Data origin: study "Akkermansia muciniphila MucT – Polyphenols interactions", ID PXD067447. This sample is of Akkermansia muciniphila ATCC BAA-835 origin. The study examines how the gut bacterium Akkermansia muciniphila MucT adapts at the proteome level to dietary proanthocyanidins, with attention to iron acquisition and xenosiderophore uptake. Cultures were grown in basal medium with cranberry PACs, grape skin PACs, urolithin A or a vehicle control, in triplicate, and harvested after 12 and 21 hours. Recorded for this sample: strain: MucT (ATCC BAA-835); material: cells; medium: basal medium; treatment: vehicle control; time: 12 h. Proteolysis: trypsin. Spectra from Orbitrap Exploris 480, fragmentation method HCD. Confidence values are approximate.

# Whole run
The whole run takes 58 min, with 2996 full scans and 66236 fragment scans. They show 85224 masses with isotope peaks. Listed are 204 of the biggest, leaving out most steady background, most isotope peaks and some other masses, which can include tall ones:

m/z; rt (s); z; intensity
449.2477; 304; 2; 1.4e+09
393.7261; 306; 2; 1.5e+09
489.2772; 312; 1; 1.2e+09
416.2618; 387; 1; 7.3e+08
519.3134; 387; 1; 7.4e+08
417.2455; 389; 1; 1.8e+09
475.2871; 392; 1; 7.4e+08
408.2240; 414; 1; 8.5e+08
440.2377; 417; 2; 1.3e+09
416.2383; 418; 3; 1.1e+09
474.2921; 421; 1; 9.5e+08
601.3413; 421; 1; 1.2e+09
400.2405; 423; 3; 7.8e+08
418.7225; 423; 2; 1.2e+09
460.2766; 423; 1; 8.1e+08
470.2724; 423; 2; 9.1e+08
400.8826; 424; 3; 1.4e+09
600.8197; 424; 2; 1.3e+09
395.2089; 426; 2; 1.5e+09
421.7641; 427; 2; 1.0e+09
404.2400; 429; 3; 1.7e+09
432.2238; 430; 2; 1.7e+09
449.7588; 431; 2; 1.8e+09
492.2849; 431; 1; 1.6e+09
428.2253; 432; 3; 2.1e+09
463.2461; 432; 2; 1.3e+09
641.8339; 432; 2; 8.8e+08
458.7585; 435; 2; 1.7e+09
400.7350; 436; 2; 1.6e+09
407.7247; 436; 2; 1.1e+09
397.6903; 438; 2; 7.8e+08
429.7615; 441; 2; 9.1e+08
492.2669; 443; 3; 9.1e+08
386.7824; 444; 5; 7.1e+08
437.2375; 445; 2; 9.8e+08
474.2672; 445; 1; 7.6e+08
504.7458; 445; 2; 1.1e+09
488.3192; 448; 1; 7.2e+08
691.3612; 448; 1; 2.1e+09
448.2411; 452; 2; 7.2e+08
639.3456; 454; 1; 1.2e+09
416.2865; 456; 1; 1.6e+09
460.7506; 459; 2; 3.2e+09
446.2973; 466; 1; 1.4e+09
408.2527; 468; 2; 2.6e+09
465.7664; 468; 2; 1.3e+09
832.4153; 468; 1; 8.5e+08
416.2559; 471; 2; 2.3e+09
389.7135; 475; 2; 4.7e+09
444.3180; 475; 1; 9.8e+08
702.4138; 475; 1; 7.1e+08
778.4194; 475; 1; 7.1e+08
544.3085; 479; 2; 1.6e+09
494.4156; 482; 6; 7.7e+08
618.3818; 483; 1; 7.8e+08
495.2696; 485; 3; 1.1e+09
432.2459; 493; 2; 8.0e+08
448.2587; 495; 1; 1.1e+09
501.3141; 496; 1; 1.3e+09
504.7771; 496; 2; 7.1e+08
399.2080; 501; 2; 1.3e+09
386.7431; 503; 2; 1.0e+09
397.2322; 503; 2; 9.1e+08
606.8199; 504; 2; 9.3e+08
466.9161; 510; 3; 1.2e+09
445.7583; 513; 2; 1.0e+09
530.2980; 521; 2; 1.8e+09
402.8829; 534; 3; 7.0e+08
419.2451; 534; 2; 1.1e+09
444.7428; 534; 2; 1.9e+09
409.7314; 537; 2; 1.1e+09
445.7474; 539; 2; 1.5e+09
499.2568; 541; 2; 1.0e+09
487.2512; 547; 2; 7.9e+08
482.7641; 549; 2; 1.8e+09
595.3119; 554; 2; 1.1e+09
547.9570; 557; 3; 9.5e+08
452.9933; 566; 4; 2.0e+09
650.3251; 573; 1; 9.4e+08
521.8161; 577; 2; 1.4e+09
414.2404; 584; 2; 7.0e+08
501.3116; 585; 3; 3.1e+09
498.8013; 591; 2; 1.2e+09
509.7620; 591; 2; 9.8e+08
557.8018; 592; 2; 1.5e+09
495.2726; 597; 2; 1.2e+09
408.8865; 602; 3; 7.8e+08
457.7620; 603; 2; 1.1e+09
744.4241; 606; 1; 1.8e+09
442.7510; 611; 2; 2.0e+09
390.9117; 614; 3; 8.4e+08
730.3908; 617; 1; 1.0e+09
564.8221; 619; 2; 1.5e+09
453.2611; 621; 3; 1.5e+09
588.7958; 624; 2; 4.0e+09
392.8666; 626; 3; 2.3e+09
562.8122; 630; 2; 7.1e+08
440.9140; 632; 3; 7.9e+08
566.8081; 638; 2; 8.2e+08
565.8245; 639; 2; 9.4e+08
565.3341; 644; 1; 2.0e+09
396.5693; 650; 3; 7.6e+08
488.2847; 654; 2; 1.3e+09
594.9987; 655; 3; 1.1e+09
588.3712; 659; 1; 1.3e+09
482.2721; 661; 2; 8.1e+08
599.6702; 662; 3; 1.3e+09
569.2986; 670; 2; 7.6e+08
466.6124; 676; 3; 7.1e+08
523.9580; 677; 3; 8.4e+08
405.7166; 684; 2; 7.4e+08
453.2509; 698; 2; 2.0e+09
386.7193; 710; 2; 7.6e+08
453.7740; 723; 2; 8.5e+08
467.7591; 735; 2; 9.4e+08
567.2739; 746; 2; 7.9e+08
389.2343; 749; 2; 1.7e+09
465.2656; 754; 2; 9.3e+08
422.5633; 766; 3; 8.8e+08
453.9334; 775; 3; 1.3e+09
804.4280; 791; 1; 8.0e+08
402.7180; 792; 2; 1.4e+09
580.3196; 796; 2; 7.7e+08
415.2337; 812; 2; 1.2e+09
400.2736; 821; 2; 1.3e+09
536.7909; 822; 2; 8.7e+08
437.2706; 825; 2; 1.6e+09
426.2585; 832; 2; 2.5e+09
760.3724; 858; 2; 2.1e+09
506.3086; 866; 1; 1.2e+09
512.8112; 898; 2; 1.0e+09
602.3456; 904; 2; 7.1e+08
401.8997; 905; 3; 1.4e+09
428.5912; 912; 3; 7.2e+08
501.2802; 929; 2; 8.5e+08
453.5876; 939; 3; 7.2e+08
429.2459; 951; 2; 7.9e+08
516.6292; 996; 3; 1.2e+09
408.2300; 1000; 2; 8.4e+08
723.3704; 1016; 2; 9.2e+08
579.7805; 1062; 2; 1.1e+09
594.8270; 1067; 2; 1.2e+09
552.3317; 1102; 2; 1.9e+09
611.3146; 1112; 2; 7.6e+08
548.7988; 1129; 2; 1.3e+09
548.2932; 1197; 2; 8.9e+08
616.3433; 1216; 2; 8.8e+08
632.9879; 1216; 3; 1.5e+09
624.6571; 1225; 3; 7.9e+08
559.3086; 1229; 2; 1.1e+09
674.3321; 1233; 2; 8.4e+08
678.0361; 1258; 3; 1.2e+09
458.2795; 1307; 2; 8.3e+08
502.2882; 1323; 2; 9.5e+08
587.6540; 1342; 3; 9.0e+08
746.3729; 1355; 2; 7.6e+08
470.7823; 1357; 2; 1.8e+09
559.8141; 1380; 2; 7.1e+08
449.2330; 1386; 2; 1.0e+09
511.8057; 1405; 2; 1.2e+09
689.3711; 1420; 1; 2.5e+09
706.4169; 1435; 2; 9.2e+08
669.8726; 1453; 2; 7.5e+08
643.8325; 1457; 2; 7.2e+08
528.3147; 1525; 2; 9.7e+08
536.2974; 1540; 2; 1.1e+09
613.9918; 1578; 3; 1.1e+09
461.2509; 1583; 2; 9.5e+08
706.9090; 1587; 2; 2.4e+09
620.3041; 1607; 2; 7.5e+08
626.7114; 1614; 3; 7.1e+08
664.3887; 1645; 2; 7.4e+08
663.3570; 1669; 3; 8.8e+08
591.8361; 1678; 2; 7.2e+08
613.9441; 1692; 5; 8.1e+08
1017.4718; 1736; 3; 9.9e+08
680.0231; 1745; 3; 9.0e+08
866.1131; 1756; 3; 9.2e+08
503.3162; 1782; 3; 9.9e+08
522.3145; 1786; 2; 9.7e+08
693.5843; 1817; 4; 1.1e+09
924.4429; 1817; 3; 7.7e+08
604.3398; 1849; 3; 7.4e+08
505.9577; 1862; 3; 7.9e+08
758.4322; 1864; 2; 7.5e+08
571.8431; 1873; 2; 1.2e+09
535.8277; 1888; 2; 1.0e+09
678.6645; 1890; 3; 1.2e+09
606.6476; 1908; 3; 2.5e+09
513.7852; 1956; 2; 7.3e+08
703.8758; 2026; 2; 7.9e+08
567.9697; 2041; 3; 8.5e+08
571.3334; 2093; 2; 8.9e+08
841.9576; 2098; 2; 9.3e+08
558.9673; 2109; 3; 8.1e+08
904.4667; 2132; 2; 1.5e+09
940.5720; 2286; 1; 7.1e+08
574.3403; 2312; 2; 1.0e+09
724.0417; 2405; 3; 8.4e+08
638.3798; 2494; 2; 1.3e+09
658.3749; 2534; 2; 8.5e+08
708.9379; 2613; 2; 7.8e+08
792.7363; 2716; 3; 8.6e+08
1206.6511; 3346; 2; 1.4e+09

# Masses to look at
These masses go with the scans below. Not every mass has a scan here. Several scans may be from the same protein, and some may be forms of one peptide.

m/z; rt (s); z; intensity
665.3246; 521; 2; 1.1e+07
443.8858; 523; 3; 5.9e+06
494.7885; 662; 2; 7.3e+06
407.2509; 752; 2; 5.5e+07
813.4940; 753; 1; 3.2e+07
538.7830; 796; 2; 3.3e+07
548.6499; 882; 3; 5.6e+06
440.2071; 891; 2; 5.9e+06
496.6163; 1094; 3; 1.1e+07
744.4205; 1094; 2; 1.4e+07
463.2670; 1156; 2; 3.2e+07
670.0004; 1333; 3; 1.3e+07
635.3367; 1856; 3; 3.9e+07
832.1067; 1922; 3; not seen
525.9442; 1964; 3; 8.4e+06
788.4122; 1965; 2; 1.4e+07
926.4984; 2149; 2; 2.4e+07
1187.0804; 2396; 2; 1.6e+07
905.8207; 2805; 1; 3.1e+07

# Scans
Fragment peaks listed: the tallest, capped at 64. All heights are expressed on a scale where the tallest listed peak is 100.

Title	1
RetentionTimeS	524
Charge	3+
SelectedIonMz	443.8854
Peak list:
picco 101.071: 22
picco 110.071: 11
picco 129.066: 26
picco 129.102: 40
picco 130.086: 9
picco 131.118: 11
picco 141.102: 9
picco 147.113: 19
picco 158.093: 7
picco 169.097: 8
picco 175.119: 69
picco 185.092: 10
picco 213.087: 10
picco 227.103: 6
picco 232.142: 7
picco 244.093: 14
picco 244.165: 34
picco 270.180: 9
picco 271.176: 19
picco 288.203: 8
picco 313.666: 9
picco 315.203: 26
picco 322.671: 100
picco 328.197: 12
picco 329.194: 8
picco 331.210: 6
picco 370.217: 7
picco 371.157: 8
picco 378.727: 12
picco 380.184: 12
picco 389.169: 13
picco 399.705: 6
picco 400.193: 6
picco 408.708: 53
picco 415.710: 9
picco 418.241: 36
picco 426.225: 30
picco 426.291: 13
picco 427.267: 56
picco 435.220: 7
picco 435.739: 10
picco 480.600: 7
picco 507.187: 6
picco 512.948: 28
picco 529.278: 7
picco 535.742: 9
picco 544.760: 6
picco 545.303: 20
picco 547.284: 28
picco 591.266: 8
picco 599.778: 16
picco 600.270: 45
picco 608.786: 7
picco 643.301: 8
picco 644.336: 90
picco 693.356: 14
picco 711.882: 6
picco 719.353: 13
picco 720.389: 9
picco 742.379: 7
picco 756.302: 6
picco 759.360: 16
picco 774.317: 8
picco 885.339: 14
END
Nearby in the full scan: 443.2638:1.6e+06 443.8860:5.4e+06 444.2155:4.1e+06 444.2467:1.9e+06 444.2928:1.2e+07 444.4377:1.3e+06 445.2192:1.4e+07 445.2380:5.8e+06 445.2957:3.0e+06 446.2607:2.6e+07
Annotation: 147.113 is y1+, 315.203 is y3+, 693.356 is y6+, 415.710 is y7++, 544.760 is y9++, 608.786 is y10++, 129.102 is y1-H2O+, 130.086 is y1-NH3+, 535.742 is y9-H2O++, 599.778 is y10-H2O++, 600.270 is y10-NH3++, 101.071 is immonium Q, 110.071 is immonium H
Candidate: LQEEHSYQPAK, 0.90
Further peaks fit a co-eluting peptide: GADPESVGR, charge 2, m/z 444.21; its peaks: 129.066 is b2+, 175.119 is y1+, 232.142 is y2+, 244.093 is b3+, 331.210 is y3+, 418.241 is y4+, 547.284 is y5+, 644.336 is y6+, 759.360 is y7+

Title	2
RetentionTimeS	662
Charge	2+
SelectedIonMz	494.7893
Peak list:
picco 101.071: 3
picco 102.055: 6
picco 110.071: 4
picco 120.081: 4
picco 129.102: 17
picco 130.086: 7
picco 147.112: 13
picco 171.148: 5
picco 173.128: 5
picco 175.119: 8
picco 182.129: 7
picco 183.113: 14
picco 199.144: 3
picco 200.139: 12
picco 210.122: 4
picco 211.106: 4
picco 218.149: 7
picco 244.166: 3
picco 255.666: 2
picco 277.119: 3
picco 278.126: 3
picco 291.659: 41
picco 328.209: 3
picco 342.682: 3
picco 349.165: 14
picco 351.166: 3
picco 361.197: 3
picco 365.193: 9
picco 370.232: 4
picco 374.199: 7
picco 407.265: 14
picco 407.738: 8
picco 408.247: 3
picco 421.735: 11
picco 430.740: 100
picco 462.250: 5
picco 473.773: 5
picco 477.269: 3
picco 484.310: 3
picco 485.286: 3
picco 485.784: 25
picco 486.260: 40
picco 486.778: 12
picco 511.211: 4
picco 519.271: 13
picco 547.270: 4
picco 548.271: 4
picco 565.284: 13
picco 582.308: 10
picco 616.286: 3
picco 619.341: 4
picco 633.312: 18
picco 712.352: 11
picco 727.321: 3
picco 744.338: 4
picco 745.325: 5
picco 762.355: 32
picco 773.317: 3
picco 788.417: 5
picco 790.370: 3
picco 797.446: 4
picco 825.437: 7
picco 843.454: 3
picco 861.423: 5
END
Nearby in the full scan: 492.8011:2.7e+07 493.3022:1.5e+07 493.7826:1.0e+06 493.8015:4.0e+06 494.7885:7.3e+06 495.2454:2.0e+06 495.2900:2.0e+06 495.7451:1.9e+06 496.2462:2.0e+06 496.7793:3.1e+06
Annotation: 147.112 is y1+, 407.265 is y3+, 619.341 is y5+, 370.232 is b3+, 582.308 is b5+, 291.659 is b5++, 365.193 is b6++, 421.735 is b7++, 129.102 is y1-H2O+, 130.086 is y1-NH3+, 565.284 is b5-NH3+, 712.352 is b6-NH3+, 825.437 is b7-NH3+, 485.784 is parent-H2O++, 120.081 is immonium F
Candidate: GRRPDFLK, 0.95
Further peaks fit a co-eluting peptide: QVENGIACR, charge 2, m/z 495.25; its peaks: 175.119 is y1+, 278.126 is y2+, 349.165 is y3+, 462.250 is y4+, 519.271 is y5+, 633.312 is y6+, 762.355 is y7+, 861.423 is y8+

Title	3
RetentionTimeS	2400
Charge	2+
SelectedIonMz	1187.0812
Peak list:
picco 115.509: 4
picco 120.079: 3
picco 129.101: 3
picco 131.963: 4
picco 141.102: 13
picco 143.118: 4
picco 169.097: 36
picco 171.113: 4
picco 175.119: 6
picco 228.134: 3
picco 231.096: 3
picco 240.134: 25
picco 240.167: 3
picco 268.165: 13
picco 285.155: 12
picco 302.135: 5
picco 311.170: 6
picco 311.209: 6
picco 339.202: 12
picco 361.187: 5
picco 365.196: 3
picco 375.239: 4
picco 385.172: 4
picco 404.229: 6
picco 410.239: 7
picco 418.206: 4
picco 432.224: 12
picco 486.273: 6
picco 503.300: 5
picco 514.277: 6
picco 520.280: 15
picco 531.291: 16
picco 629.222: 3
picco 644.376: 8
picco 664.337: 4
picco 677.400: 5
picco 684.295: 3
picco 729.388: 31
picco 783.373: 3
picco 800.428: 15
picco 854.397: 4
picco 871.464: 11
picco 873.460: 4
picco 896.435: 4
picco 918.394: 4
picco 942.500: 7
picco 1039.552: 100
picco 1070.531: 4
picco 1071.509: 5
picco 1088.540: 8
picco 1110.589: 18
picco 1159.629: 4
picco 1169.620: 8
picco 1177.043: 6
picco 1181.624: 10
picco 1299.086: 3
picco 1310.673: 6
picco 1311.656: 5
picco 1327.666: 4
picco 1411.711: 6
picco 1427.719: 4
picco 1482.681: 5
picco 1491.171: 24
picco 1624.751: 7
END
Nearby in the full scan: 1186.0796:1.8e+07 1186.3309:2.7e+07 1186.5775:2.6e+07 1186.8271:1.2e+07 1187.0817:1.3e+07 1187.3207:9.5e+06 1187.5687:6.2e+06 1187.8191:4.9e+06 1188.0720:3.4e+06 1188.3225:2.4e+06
Annotation: nothing assigned
Candidate: no confident match

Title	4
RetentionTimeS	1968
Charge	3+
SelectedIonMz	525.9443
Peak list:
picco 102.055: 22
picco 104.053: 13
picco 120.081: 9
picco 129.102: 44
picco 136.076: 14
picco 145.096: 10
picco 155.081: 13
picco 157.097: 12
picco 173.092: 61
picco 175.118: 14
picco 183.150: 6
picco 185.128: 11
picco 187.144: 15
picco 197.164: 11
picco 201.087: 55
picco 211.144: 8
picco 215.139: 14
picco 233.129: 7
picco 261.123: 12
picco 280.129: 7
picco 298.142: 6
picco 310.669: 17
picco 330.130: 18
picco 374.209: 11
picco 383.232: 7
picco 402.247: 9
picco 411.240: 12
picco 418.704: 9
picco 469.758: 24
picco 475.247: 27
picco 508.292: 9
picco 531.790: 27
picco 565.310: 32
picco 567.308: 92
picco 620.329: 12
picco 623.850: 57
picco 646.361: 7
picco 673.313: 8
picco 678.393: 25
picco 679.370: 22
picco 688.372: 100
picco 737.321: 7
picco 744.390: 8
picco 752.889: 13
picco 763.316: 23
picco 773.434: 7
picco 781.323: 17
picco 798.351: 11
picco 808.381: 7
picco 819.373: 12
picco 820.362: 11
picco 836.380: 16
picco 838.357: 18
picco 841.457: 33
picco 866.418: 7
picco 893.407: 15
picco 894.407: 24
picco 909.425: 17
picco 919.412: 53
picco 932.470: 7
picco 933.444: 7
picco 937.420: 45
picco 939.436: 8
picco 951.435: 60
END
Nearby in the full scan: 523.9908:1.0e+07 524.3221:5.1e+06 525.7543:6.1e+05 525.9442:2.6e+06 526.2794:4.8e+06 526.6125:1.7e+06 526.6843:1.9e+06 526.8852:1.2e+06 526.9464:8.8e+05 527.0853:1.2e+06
Annotation: 175.118 is y1+, 620.329 is y5+, 310.669 is y5++, 418.704 is y7++, 475.247 is y8++, 531.790 is y9++, 567.308 is y10++, 623.850 is y11++, 688.372 is y12++, 752.889 is y13++, 201.087 is b2+, 330.130 is b3+, 819.373 is y7-NH3+, 679.370 is y12-H2O++, 173.092 is a2+, 185.128 is internal-IA, 187.144 is internal-LT-CO, 215.139 is internal-LT, 102.055 is immonium E, 104.053 is immonium M
Candidate: AEEIALLTDMASRR, 0.99

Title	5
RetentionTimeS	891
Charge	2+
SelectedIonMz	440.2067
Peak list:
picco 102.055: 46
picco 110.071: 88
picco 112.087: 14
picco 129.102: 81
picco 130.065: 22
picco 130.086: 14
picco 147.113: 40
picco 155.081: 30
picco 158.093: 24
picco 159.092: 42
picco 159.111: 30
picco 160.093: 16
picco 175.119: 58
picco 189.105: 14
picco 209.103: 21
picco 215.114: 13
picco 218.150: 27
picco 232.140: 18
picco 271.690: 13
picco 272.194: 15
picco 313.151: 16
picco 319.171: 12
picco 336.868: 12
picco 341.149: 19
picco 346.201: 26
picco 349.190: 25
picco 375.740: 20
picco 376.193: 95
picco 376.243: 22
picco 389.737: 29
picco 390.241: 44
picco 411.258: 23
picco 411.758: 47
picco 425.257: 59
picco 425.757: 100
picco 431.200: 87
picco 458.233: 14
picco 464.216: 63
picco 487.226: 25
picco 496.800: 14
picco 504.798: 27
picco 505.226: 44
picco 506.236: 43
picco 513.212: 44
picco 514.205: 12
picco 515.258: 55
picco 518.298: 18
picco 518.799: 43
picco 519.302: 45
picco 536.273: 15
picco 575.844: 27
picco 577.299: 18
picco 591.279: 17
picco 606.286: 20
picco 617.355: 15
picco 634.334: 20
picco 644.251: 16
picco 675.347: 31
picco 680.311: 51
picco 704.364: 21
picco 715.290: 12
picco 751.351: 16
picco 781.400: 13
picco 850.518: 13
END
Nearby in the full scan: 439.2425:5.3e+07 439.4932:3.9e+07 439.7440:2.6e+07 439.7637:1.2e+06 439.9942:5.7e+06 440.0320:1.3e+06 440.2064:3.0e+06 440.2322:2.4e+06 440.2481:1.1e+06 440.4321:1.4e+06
Annotation: 147.113 is y1+, 218.150 is y2+, 349.190 is y3+, 464.216 is y4+, 577.299 is y5+, 680.311 is y6+, 751.351 is y7+, 129.102 is y1-H2O+, 130.086 is y1-NH3+, 513.212 is b5-H2O+, 644.251 is b6-H2O+, 715.290 is b7-H2O+, 431.200 is parent-H2O++
Candidate: QACLDMAK, 0.99

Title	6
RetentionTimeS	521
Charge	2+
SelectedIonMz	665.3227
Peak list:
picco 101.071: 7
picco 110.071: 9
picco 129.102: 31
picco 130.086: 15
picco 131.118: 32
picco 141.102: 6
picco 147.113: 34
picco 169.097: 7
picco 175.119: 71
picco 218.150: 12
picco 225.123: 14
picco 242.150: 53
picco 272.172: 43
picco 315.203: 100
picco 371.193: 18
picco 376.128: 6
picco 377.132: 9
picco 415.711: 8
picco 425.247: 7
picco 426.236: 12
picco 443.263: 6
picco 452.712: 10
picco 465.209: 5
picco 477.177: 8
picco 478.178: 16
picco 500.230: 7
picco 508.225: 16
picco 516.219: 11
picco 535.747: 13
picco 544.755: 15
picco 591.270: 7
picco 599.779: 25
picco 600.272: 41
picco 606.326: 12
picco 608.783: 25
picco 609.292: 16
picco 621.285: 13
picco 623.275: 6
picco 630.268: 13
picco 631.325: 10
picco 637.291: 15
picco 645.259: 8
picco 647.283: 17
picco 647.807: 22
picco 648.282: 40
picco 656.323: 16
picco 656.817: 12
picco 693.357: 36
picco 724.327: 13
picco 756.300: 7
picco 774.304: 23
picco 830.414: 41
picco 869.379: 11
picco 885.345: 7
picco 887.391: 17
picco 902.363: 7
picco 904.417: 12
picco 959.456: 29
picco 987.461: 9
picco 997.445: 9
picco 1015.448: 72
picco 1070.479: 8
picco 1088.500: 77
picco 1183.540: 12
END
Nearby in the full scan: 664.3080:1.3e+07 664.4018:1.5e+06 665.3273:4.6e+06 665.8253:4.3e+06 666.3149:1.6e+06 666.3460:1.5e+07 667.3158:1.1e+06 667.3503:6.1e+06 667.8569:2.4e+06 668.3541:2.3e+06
The same neutral mass as scan 1, at another charge and at about the same time. Recurring here: scan 1's y1+, y3+, y6+, y7++, y9++ and y10++.
Annotation: 147.113 is y1+, 218.150 is y2+, 315.203 is y3+, 443.263 is y4+, 606.326 is y5+, 693.357 is y6+, 830.414 is y7+, 415.711 is y7++, 959.456 is y8+, 1088.500 is y9+, 544.755 is y9++, 608.783 is y10++, 242.150 is b2+, 371.193 is b3+, 500.230 is b4+, 637.291 is b5+, 724.327 is b6+, 887.391 is b7+, 1015.448 is b8+, 508.225 is b8++, 1183.540 is b10+, 129.102 is y1-H2O+, 130.086 is y1-NH3+, 426.236 is y4-NH3+, 535.747 is y9-H2O++, 599.779 is y10-H2O++, 600.272 is y10-NH3++, 225.123 is b2-NH3+, 869.379 is b7-H2O+, 997.445 is b8-H2O+, 656.323 is parent-H2O++, 656.817 is parent-NH3++, 141.102 is internal-PA-CO, 169.097 is internal-PA, 516.219 is internal-HSYQ, 101.071 is immonium Q, 110.071 is immonium H
Candidate: LQEEHSYQPAK, 0.90

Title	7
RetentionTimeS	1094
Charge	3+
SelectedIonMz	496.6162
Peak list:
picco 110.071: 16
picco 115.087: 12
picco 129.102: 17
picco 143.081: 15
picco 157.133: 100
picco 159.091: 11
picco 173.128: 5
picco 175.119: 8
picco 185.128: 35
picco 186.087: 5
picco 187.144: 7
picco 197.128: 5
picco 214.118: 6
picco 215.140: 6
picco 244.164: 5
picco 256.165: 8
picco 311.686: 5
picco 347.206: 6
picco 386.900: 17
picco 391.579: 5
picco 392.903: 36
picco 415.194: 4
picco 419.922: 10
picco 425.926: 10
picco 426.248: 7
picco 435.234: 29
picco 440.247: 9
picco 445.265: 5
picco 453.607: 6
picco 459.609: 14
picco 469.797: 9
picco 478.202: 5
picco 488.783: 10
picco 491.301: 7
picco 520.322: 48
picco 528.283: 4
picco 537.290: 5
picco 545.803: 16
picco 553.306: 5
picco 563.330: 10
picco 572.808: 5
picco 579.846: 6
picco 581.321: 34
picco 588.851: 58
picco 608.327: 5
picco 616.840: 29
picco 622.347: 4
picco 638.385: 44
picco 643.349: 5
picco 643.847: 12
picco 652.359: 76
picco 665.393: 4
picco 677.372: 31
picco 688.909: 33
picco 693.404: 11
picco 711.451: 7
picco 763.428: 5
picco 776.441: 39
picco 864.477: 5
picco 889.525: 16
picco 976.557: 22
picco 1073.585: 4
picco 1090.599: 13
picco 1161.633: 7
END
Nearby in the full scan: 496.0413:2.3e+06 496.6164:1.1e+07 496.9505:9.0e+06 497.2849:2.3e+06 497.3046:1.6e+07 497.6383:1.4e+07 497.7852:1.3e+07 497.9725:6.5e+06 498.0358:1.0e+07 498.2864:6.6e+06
Annotation: 175.119 is y1+, 435.234 is y3+, 563.330 is y4+, 677.372 is y5+, 776.441 is y6+, 889.525 is y7+, 445.265 is y7++, 976.557 is y8+, 488.783 is y8++, 1090.599 is y9+, 545.803 is y9++, 1161.633 is y10+, 581.321 is y10++, 616.840 is y11++, 652.359 is y12++, 185.128 is b2+, 256.165 is b3+, 537.290 is y9-NH3++, 572.808 is y10-NH3++, 608.327 is y11-NH3++, 643.349 is y12-H2O++, 643.847 is y12-NH3++, 157.133 is a2+, 115.087 is internal-AA-CO, 143.081 is internal-AA, 186.087 is internal-AN, 214.118 is internal-VN
Candidate: AIAAANSLVNKPYR, 0.99

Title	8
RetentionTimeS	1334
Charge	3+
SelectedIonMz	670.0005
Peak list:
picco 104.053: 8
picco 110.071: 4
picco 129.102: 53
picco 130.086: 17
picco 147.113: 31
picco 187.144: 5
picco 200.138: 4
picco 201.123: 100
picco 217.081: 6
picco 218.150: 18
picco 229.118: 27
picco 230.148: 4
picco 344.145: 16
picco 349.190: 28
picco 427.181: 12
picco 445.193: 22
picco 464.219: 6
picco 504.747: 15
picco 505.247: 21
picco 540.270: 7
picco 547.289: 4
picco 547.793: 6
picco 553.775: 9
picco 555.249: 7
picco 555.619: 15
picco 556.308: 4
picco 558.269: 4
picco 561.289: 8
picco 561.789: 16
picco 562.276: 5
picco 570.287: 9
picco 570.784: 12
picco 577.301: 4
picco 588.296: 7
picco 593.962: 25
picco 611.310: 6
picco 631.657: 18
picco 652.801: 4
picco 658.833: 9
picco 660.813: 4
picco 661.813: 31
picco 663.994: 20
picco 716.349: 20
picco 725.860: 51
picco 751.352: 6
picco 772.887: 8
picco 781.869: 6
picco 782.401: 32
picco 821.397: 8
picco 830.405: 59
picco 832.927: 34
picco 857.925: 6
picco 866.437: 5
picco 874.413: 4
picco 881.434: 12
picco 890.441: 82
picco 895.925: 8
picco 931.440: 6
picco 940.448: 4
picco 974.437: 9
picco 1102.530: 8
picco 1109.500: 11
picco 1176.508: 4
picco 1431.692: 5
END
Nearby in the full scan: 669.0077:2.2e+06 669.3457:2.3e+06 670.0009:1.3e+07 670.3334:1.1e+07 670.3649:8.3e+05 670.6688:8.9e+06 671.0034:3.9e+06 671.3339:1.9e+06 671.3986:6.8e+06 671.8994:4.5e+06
Compared with scan 5, the neutral mass is about 1128.58 Da heavier. The peaks in common include that scan's y1+, y2+, y3+, y4+ and y5+.
Annotation: 147.113 is y1+, 218.150 is y2+, 349.190 is y3+, 464.219 is y4+, 577.301 is y5+, 751.352 is y6+, 553.775 is y9++, 661.813 is y11++, 725.860 is y12++, 782.401 is y13++, 832.927 is y14++, 555.619 is y14+++, 890.441 is y15++, 593.962 is y15+++, 631.657 is y16+++, 229.118 is b2+, 344.145 is b3+, 445.193 is b4+, 1431.692 is b12+, 716.349 is b12++, 772.887 is b13++, 830.405 is b14++, 895.925 is b15++, 931.440 is b16++, 129.102 is y1-H2O+, 130.086 is y1-NH3+, 200.138 is y2-H2O+, 652.801 is y11-H2O++, 881.434 is y15-H2O++, 427.181 is b4-H2O+, 540.270 is b5-H2O+, 821.397 is b14-H2O++, 201.123 is a2+, 663.994 is parent-H2O+++, 217.081 is internal-DT, 230.148 is internal-KT, 104.053 is immonium M
Candidate: DLDTLKTDRQAC(pam)LDMAK, 0.75

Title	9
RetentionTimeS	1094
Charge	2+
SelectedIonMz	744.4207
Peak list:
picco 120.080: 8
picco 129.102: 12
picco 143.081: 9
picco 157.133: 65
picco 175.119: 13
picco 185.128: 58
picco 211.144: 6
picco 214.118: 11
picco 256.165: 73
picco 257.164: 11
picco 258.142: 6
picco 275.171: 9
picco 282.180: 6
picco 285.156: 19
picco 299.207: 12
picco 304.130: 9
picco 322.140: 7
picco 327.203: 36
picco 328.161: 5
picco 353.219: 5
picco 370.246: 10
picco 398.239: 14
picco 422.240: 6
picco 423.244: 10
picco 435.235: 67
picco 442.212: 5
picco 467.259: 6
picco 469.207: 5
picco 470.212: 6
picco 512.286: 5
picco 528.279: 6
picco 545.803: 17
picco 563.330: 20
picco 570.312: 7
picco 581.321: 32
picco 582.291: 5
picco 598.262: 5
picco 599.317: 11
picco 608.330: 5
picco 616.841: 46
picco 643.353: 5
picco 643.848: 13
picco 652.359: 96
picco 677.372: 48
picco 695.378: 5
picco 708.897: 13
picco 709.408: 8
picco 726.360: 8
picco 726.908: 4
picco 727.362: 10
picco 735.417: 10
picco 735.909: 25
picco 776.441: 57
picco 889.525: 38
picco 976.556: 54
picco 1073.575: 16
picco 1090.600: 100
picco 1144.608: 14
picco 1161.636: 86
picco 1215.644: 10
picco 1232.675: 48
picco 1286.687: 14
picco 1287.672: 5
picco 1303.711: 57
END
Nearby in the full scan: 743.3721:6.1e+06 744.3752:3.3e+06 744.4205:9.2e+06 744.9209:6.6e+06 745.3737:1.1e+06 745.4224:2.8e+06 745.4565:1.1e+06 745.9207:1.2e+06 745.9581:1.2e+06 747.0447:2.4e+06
Same neutral mass as scan 7, in a different charge state and at about the same time. Recurring here: scan 7's y7+, y8+, y9+, y9++, y10+, y10++, y11++ and y12++.
Annotation: 175.119 is y1+, 435.235 is y3+, 563.330 is y4+, 677.372 is y5+, 776.441 is y6+, 889.525 is y7+, 976.556 is y8+, 1090.600 is y9+, 545.803 is y9++, 1161.636 is y10+, 581.321 is y10++, 1232.675 is y11+, 616.841 is y11++, 1303.711 is y12+, 652.359 is y12++, 708.897 is y13++, 185.128 is b2+, 256.165 is b3+, 327.203 is b4+, 398.239 is b5+, 512.286 is b6+, 599.317 is b7+, 1073.575 is y9-NH3+, 1144.608 is y10-NH3+, 1215.644 is y11-NH3+, 608.330 is y11-NH3++, 1286.687 is y12-NH3+, 643.353 is y12-H2O++, 643.848 is y12-NH3++, 582.291 is b7-NH3+, 695.378 is b8-NH3+, 157.133 is a2+, 299.207 is a4+, 370.246 is a5+, 735.417 is parent-H2O++, 735.909 is parent-NH3++, 143.081 is internal-AA, 214.118 is internal-VN, 328.161 is internal-AAAN
Candidate: AIAAANSLVNKPYR, 0.99

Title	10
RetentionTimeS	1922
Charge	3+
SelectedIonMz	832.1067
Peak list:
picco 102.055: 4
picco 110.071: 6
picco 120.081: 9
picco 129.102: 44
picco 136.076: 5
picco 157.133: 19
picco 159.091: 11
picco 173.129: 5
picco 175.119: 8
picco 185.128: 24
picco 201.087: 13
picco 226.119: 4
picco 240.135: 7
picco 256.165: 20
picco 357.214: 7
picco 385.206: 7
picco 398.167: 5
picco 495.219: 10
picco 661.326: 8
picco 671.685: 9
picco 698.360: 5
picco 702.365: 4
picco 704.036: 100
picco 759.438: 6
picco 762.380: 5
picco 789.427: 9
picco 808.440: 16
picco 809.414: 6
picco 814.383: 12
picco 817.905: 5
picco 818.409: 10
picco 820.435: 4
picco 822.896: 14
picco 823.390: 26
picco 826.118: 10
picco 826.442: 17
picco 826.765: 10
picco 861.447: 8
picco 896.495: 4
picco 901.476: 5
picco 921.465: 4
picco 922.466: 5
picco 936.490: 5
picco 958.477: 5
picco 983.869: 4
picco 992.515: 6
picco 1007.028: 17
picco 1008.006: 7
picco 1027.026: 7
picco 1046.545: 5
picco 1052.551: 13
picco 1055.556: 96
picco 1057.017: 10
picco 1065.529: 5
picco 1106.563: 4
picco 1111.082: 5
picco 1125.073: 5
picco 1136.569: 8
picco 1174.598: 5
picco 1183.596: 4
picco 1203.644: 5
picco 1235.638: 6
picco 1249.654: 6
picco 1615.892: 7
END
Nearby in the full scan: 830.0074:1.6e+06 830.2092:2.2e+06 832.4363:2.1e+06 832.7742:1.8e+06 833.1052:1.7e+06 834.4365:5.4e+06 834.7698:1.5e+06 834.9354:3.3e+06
Annotation: 175.119 is y1+, 661.326 is y6+, 789.427 is y7+, 936.490 is y8+, 1065.529 is y9+, 1136.569 is y10+, 1249.654 is y11+, 1615.892 is y15+, 808.440 is y15++, 1007.028 is y19++, 1055.556 is y20++, 185.128 is b2+, 256.165 is b3+, 385.206 is b4+, 1046.545 is y20-H2O++, 1111.082 is y21-H2O++, 958.477 is b10-H2O+, 157.133 is a2+, 357.214 is a4+, 398.167 is internal-PDGQ, 495.219 is internal-PPDGQ, 102.055 is immonium E, 120.081 is immonium F
Candidate: AIAEPPDGQPVAVIAEFKQSSPSR, 0.99

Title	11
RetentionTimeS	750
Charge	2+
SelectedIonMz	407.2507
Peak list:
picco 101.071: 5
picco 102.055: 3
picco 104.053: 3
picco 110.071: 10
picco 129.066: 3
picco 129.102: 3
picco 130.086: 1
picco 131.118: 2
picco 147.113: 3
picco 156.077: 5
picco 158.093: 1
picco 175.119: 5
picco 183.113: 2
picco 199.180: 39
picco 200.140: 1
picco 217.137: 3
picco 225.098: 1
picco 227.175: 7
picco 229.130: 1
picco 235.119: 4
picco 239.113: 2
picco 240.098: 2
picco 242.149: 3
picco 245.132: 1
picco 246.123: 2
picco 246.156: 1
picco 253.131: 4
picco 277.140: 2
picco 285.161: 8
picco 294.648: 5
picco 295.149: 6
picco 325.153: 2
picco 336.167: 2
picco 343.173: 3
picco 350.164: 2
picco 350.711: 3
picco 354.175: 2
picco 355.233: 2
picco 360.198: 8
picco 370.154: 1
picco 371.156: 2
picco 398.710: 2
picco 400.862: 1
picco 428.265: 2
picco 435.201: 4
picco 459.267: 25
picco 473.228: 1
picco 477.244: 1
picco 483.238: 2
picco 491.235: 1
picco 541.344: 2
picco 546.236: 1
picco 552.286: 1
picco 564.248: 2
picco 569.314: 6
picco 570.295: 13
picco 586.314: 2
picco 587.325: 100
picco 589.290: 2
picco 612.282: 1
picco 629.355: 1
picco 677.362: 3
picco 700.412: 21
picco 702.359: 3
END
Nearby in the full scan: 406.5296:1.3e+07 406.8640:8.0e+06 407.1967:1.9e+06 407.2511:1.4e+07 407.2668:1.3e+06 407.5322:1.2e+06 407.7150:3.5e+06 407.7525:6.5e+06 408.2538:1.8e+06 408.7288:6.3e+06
Annotation: 175.119 is y1+, 246.156 is y2+, 360.198 is y3+, 459.267 is y4+, 587.325 is y5+, 700.412 is y6+, 350.711 is y6++, 227.175 is b2+, 355.233 is b3+, 158.093 is y1-NH3+, 229.130 is y2-NH3+, 343.173 is y3-NH3+, 570.295 is y5-NH3+, 199.180 is a2+, 242.149 is internal-IQ, 101.071 is immonium Q
Candidate: IIQVNAR, 0.99

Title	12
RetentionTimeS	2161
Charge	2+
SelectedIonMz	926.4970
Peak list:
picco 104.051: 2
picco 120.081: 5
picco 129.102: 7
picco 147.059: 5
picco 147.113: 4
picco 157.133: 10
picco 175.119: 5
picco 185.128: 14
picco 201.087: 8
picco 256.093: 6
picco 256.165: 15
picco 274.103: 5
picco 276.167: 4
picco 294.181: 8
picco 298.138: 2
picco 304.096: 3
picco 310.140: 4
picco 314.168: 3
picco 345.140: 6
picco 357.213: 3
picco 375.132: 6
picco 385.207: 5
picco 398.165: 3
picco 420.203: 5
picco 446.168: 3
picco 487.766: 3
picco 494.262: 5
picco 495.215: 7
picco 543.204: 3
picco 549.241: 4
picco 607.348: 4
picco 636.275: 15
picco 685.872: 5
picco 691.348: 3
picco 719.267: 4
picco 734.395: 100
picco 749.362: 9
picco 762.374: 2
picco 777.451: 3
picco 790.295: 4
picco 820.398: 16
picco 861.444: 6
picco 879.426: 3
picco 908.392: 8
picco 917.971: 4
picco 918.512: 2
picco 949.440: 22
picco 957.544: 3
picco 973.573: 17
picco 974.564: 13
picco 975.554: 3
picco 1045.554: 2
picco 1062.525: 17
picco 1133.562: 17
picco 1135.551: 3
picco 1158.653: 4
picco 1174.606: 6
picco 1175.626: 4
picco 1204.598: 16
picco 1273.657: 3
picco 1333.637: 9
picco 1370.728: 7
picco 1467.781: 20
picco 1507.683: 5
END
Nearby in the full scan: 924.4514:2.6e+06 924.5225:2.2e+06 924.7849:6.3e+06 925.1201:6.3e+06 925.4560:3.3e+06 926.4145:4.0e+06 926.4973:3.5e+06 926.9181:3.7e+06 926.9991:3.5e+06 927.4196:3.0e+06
Against scan 10, this peptide measures about 642.32 Da lighter. Shared peaks include that scan's b2+, b3+ and b4+. Moved by the same mass, divided by the ion's charge: that scan's y7+ to 147.113 (y1+ here), y10+ to 494.262 (y4+ here), y11+ to 607.348 (y5+ here), y15+ to 973.573 (y9+ here), y19++ to 685.872 (y13++ here).
Annotation: 147.113 is y1+, 294.181 is y2+, 494.262 is y4+, 607.348 is y5+, 777.451 is y7+, 973.573 is y9+, 1158.653 is y11+, 1370.728 is y13+, 685.872 is y13++, 1467.781 is y14+, 734.395 is y14++, 185.128 is b2+, 256.165 is b3+, 385.207 is b4+, 879.426 is b9+, 129.102 is y1-H2O+, 157.133 is a2+, 357.213 is a4+, 917.971 is parent-NH3++, 201.087 is internal-AE, 298.138 is internal-AEP, 310.140 is internal-PPD, 314.168 is internal-IAE, 398.165 is internal-PDGQ, 120.081 is immonium F
Candidate: AIAEPPDGQPVAVIAEFK, 0.99

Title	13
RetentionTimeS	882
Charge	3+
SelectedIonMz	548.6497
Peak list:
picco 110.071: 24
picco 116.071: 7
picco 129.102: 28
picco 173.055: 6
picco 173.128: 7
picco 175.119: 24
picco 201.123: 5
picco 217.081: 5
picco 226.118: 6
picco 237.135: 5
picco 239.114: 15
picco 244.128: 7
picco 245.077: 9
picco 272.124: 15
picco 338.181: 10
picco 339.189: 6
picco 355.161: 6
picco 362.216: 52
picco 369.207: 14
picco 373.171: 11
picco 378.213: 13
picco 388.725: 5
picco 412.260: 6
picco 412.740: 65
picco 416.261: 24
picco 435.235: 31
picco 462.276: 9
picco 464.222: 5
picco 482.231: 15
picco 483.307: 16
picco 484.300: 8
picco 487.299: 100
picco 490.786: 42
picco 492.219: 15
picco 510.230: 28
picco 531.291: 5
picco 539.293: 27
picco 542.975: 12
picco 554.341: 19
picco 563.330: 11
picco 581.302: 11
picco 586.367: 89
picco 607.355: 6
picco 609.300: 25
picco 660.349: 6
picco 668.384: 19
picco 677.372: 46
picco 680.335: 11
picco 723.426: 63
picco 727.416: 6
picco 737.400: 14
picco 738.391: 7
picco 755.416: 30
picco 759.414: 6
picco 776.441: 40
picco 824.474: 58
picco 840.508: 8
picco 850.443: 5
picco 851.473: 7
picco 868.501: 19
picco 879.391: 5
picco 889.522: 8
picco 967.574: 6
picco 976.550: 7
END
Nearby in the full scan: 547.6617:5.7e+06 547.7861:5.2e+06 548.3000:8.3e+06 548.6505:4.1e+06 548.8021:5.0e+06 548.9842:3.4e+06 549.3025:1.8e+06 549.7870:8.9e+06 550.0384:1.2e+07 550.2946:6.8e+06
Relative to scan 9, this peptide measures about 156.10 Da heavier. The peaks in common include that scan's y1+, y3+, y4+, y5+, y6+, y7+ and y8+. Shifted by that mass: that scan's b4+ to 483.307 (b5+ here), b5+ to 554.341 (b6+ here), b6+ to 668.384 (b7+ here), b7+ to 755.416 (b8+ here).
Annotation: 175.119 is y1+, 338.181 is y2+, 435.235 is y3+, 563.330 is y4+, 677.372 is y5+, 339.189 is y5++, 776.441 is y6+, 388.725 is y6++, 889.522 is y7+, 976.550 is y8+, 483.307 is b5+, 554.341 is b6+, 668.384 is b7+, 755.416 is b8+, 378.213 is b8++, 868.501 is b9+, 967.574 is b10+, 660.349 is y5-NH3+, 759.414 is y6-NH3+, 737.400 is b8-H2O+, 738.391 is b8-NH3+, 369.207 is b8-H2O++, 851.473 is b9-NH3+, 727.416 is a8+, 840.508 is a9+, 542.975 is parent-NH3+++
Candidate: RAIAAANSLVNKPYR, 0.99
Further peaks fit a co-eluting peptide: DGVTHVAGLAR, charge 2, m/z 548.30; its peaks: 173.055 is b2+, 272.124 is b3+, 373.171 is b4+, 416.261 is y4+, 487.299 is y5+, 510.230 is b5+, 586.367 is y6+, 609.300 is b6+, 680.335 is b7+, 723.426 is y7+, 824.474 is y8+, 850.443 is b9+

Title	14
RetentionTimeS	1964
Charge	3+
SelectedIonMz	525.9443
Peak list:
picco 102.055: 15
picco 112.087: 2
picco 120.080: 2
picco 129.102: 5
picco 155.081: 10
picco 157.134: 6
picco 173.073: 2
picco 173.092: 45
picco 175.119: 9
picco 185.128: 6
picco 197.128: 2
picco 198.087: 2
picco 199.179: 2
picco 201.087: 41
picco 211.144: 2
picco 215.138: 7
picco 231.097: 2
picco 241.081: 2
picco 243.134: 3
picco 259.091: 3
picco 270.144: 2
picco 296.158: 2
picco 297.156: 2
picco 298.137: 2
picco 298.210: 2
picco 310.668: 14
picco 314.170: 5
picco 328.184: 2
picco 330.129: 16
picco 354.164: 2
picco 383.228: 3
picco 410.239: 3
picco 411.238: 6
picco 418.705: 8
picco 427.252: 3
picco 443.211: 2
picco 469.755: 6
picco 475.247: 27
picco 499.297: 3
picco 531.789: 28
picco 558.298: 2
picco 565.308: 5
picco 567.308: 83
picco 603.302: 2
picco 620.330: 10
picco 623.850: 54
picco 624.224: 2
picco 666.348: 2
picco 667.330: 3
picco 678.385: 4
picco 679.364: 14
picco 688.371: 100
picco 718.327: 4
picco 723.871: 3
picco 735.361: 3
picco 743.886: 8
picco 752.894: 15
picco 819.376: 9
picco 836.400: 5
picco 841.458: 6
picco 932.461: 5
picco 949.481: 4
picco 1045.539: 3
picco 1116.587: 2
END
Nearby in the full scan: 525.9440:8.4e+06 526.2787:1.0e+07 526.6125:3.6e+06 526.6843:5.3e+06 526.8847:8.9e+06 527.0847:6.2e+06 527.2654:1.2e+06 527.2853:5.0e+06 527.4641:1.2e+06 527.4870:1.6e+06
Same precursor as scan 4 and at about the same time. Recurring here: scan 4's y5++, y7++, y8++, y9++, y10++, y11++, y12++ and y13++.
Annotation: 175.119 is y1+, 620.330 is y5+, 310.668 is y5++, 735.361 is y6+, 836.400 is y7+, 418.705 is y7++, 949.481 is y8+, 475.247 is y8++, 531.789 is y9++, 567.308 is y10++, 623.850 is y11++, 688.371 is y12++, 752.894 is y13++, 201.087 is b2+, 330.129 is b3+, 443.211 is b4+, 841.458 is b8+, 603.302 is y5-NH3+, 718.327 is y6-NH3+, 819.376 is y7-NH3+, 932.461 is y8-NH3+, 1045.539 is y9-NH3+, 1116.587 is y10-NH3+, 558.298 is y10-H2O++, 679.364 is y12-H2O++, 743.886 is y13-H2O++, 173.092 is a2+, 157.134 is internal-IA-CO, 185.128 is internal-IA, 197.128 is internal-LT-H2O, 215.138 is internal-LT, 231.097 is internal-EE-CO, 241.081 is internal-EE-H2O, 243.134 is internal-EI, 259.091 is internal-EE, 296.158 is internal-EIA-H2O, 298.210 is internal-IAL, 314.170 is internal-EIA, 427.252 is internal-EIAL, 102.055 is immonium E, 112.087 is immonium R-NH3
Candidate: AEEIALLTDMASRR, 0.99

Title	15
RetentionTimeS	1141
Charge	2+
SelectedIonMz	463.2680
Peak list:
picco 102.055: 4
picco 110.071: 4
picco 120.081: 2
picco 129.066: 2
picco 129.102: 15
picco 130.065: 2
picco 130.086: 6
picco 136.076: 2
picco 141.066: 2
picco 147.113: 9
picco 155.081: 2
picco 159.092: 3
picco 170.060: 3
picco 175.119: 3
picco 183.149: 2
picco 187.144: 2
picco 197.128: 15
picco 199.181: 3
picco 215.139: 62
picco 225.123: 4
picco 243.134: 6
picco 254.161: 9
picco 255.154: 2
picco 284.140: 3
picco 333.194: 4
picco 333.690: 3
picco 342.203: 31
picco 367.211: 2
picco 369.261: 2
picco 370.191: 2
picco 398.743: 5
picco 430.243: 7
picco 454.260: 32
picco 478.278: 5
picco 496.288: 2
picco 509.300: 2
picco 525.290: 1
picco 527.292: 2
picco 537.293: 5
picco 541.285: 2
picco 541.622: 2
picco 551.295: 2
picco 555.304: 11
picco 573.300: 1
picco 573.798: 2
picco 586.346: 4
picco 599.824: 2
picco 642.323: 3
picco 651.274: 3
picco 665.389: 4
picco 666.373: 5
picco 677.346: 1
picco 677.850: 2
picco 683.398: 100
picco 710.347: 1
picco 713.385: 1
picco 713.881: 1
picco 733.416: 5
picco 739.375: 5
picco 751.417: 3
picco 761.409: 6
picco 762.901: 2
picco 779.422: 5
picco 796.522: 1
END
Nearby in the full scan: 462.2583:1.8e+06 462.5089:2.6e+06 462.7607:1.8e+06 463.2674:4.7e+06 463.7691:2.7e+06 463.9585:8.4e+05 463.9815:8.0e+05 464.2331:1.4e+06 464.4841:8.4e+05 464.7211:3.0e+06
Annotation: 147.113 is y1+, 333.194 is y2+, 430.243 is y3+, 586.346 is y4+, 683.398 is y5+, 342.203 is y5++, 398.743 is y6++, 243.134 is b2+, 496.288 is b4+, 779.422 is b6+, 129.102 is y1-H2O+, 130.086 is y1-NH3+, 666.373 is y5-NH3+, 333.690 is y5-NH3++, 225.123 is b2-H2O+, 478.278 is b4-H2O+, 761.409 is b6-H2O+, 102.055 is a1+, 215.139 is a2+, 454.260 is parent-H2O++, 254.161 is internal-PR, 284.140 is internal-PW, 537.293 is internal-PRPW, 159.092 is immonium W
Candidate: ELPRPWK, 0.99

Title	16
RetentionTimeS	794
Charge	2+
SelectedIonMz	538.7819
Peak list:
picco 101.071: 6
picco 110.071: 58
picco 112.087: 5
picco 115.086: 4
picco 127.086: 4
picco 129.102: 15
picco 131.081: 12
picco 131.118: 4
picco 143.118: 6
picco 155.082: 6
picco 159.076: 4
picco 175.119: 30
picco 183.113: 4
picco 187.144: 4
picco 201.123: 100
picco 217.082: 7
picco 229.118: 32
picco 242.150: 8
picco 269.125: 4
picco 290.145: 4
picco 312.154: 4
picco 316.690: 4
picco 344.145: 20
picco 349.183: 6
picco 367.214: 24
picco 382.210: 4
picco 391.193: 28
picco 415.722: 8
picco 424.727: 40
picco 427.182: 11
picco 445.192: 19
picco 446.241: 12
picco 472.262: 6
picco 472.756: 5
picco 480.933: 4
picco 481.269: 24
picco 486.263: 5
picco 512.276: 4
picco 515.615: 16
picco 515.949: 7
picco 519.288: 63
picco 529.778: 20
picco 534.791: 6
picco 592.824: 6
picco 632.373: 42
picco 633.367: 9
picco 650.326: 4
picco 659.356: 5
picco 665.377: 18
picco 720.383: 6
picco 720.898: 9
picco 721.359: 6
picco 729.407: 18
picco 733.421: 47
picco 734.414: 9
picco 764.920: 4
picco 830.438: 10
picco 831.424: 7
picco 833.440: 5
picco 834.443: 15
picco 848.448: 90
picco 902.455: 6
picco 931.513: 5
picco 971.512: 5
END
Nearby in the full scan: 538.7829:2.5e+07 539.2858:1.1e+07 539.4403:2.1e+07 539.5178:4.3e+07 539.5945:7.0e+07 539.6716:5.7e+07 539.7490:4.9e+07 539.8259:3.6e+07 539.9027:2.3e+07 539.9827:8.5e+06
Annotation: 175.119 is y1+, 290.145 is y2+, 391.193 is y3+, 519.288 is y4+, 632.373 is y5+, 316.690 is y5++, 733.421 is y6+, 367.214 is y6++, 848.448 is y7+, 424.727 is y7++, 481.269 is y8++, 229.118 is b2+, 344.145 is b3+, 445.192 is b4+, 902.455 is b8+, 830.438 is y7-H2O+, 831.424 is y7-NH3+, 415.722 is y7-H2O++, 472.262 is y8-H2O++, 472.756 is y8-NH3++, 427.182 is b4-H2O+, 201.123 is a2+, 529.778 is parent-H2O++, 217.082 is internal-DT, 112.087 is immonium R-NH3
Candidate: DLDTLKTDR, 0.99

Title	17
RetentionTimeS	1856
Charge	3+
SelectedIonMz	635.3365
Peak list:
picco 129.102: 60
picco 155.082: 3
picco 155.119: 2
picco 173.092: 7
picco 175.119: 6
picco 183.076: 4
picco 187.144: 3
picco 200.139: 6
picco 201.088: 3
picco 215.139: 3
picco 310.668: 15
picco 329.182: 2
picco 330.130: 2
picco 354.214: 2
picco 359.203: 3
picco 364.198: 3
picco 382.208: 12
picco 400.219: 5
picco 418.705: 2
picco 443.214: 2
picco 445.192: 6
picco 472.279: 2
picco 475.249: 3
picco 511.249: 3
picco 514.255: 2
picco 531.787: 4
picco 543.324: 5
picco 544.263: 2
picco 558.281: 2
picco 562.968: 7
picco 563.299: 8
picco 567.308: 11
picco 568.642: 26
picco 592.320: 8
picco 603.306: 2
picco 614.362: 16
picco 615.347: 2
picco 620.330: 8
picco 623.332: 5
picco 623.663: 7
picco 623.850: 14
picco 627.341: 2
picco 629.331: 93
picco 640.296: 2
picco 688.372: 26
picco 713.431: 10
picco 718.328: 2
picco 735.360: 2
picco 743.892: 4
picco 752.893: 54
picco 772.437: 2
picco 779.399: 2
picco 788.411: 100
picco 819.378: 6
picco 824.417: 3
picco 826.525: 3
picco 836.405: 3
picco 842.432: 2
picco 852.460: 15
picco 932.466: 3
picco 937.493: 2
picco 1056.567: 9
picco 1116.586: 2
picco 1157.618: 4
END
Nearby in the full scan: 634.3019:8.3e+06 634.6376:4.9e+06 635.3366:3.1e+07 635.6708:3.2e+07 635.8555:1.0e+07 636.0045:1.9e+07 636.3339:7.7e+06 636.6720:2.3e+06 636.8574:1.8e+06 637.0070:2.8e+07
Compared with scan 4, the neutral mass is about 328.18 Da heavier. Shared peaks include scan 4's y5++, y7++, y8++, y9++, y10++, y11++, y12++ and y13++.
Annotation: 175.119 is y1+, 620.330 is y5+, 310.668 is y5++, 735.360 is y6+, 836.405 is y7+, 418.705 is y7++, 475.249 is y8++, 531.787 is y9++, 567.308 is y10++, 623.850 is y11++, 688.372 is y12++, 752.893 is y13++, 788.411 is y14++, 852.460 is y15++, 568.642 is y15+++, 592.320 is y16+++, 201.088 is b2+, 329.182 is b3+, 400.219 is b4+, 842.432 is b8+, 603.306 is y5-NH3+, 718.328 is y6-NH3+, 819.378 is y7-NH3+, 932.466 is y8-NH3+, 1116.586 is y10-NH3+, 743.892 is y13-H2O++, 779.399 is y14-H2O++, 183.076 is b2-H2O+, 382.208 is b4-H2O+, 511.249 is b5-H2O+, 640.296 is b6-H2O+, 824.417 is b8-H2O+, 937.493 is b9-H2O+, 173.092 is a2+, 629.331 is parent-H2O+++, 187.144 is internal-LT-CO, 200.139 is internal-AK, 215.139 is internal-LT, 330.130 is internal-AEE, 443.214 is internal-AEEI
Candidate: EAKAEEIALLTDMASRR, 0.99

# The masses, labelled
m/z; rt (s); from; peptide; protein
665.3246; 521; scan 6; LQEEHSYQPAK; DUF4332 domain-containing protein (B2UMS8)
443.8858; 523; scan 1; LQEEHSYQPAK; DUF4332 domain-containing protein (B2UMS8)
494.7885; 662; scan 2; GRRPDFLK; indole-3-glycerol-phosphate synthase (B2ULG7)
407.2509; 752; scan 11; IIQVNAR; indole-3-glycerol-phosphate synthase (B2ULG7)
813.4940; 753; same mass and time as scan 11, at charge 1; IIQVNAR; indole-3-glycerol-phosphate synthase (B2ULG7)
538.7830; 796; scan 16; DLDTLKTDR; indole-3-glycerol-phosphate synthase (B2ULG7)
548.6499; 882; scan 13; RAIAAANSLVNKPYR; Peptidoglycan endopeptidase (B2ULV4)
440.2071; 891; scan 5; QACLDMAK; indole-3-glycerol-phosphate synthase (B2ULG7)
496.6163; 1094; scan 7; AIAAANSLVNKPYR; Peptidoglycan endopeptidase (B2ULV4)
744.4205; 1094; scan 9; AIAAANSLVNKPYR; Peptidoglycan endopeptidase (B2ULV4)
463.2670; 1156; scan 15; ELPRPWK; indole-3-glycerol-phosphate synthase (B2ULG7)
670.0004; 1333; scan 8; DLDTLKTDRQAC(pam)LDMAK (uncertain); indole-3-glycerol-phosphate synthase (B2ULG7), if the peptide is right
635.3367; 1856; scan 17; EAKAEEIALLTDMASRR; indole-3-glycerol-phosphate synthase (B2ULG7)
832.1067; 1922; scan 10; AIAEPPDGQPVAVIAEFKQSSPSR; indole-3-glycerol-phosphate synthase (B2ULG7)
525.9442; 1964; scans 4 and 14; AEEIALLTDMASRR; indole-3-glycerol-phosphate synthase (B2ULG7)
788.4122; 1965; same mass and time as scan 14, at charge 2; AEEIALLTDMASRR; indole-3-glycerol-phosphate synthase (B2ULG7)
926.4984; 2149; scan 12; AIAEPPDGQPVAVIAEFK; indole-3-glycerol-phosphate synthase (B2ULG7)
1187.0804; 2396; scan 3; unassigned; -
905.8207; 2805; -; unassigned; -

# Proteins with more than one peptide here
- Scans 2, 4, 5, 10, 11, 12, 14, 15, 16 and 17: 9 peptides of indole-3-glycerol-phosphate synthase (Amuc_1533, B2ULG7). These scans cover residues 8-63 and 183-206 of its 261 residues. Scan 8 may belong here too.
- Scans 7, 9 and 13: 2 peptides of Peptidoglycan endopeptidase (Amuc_0154, B2ULV4). These scans cover residues 87-101 of its 201 residues.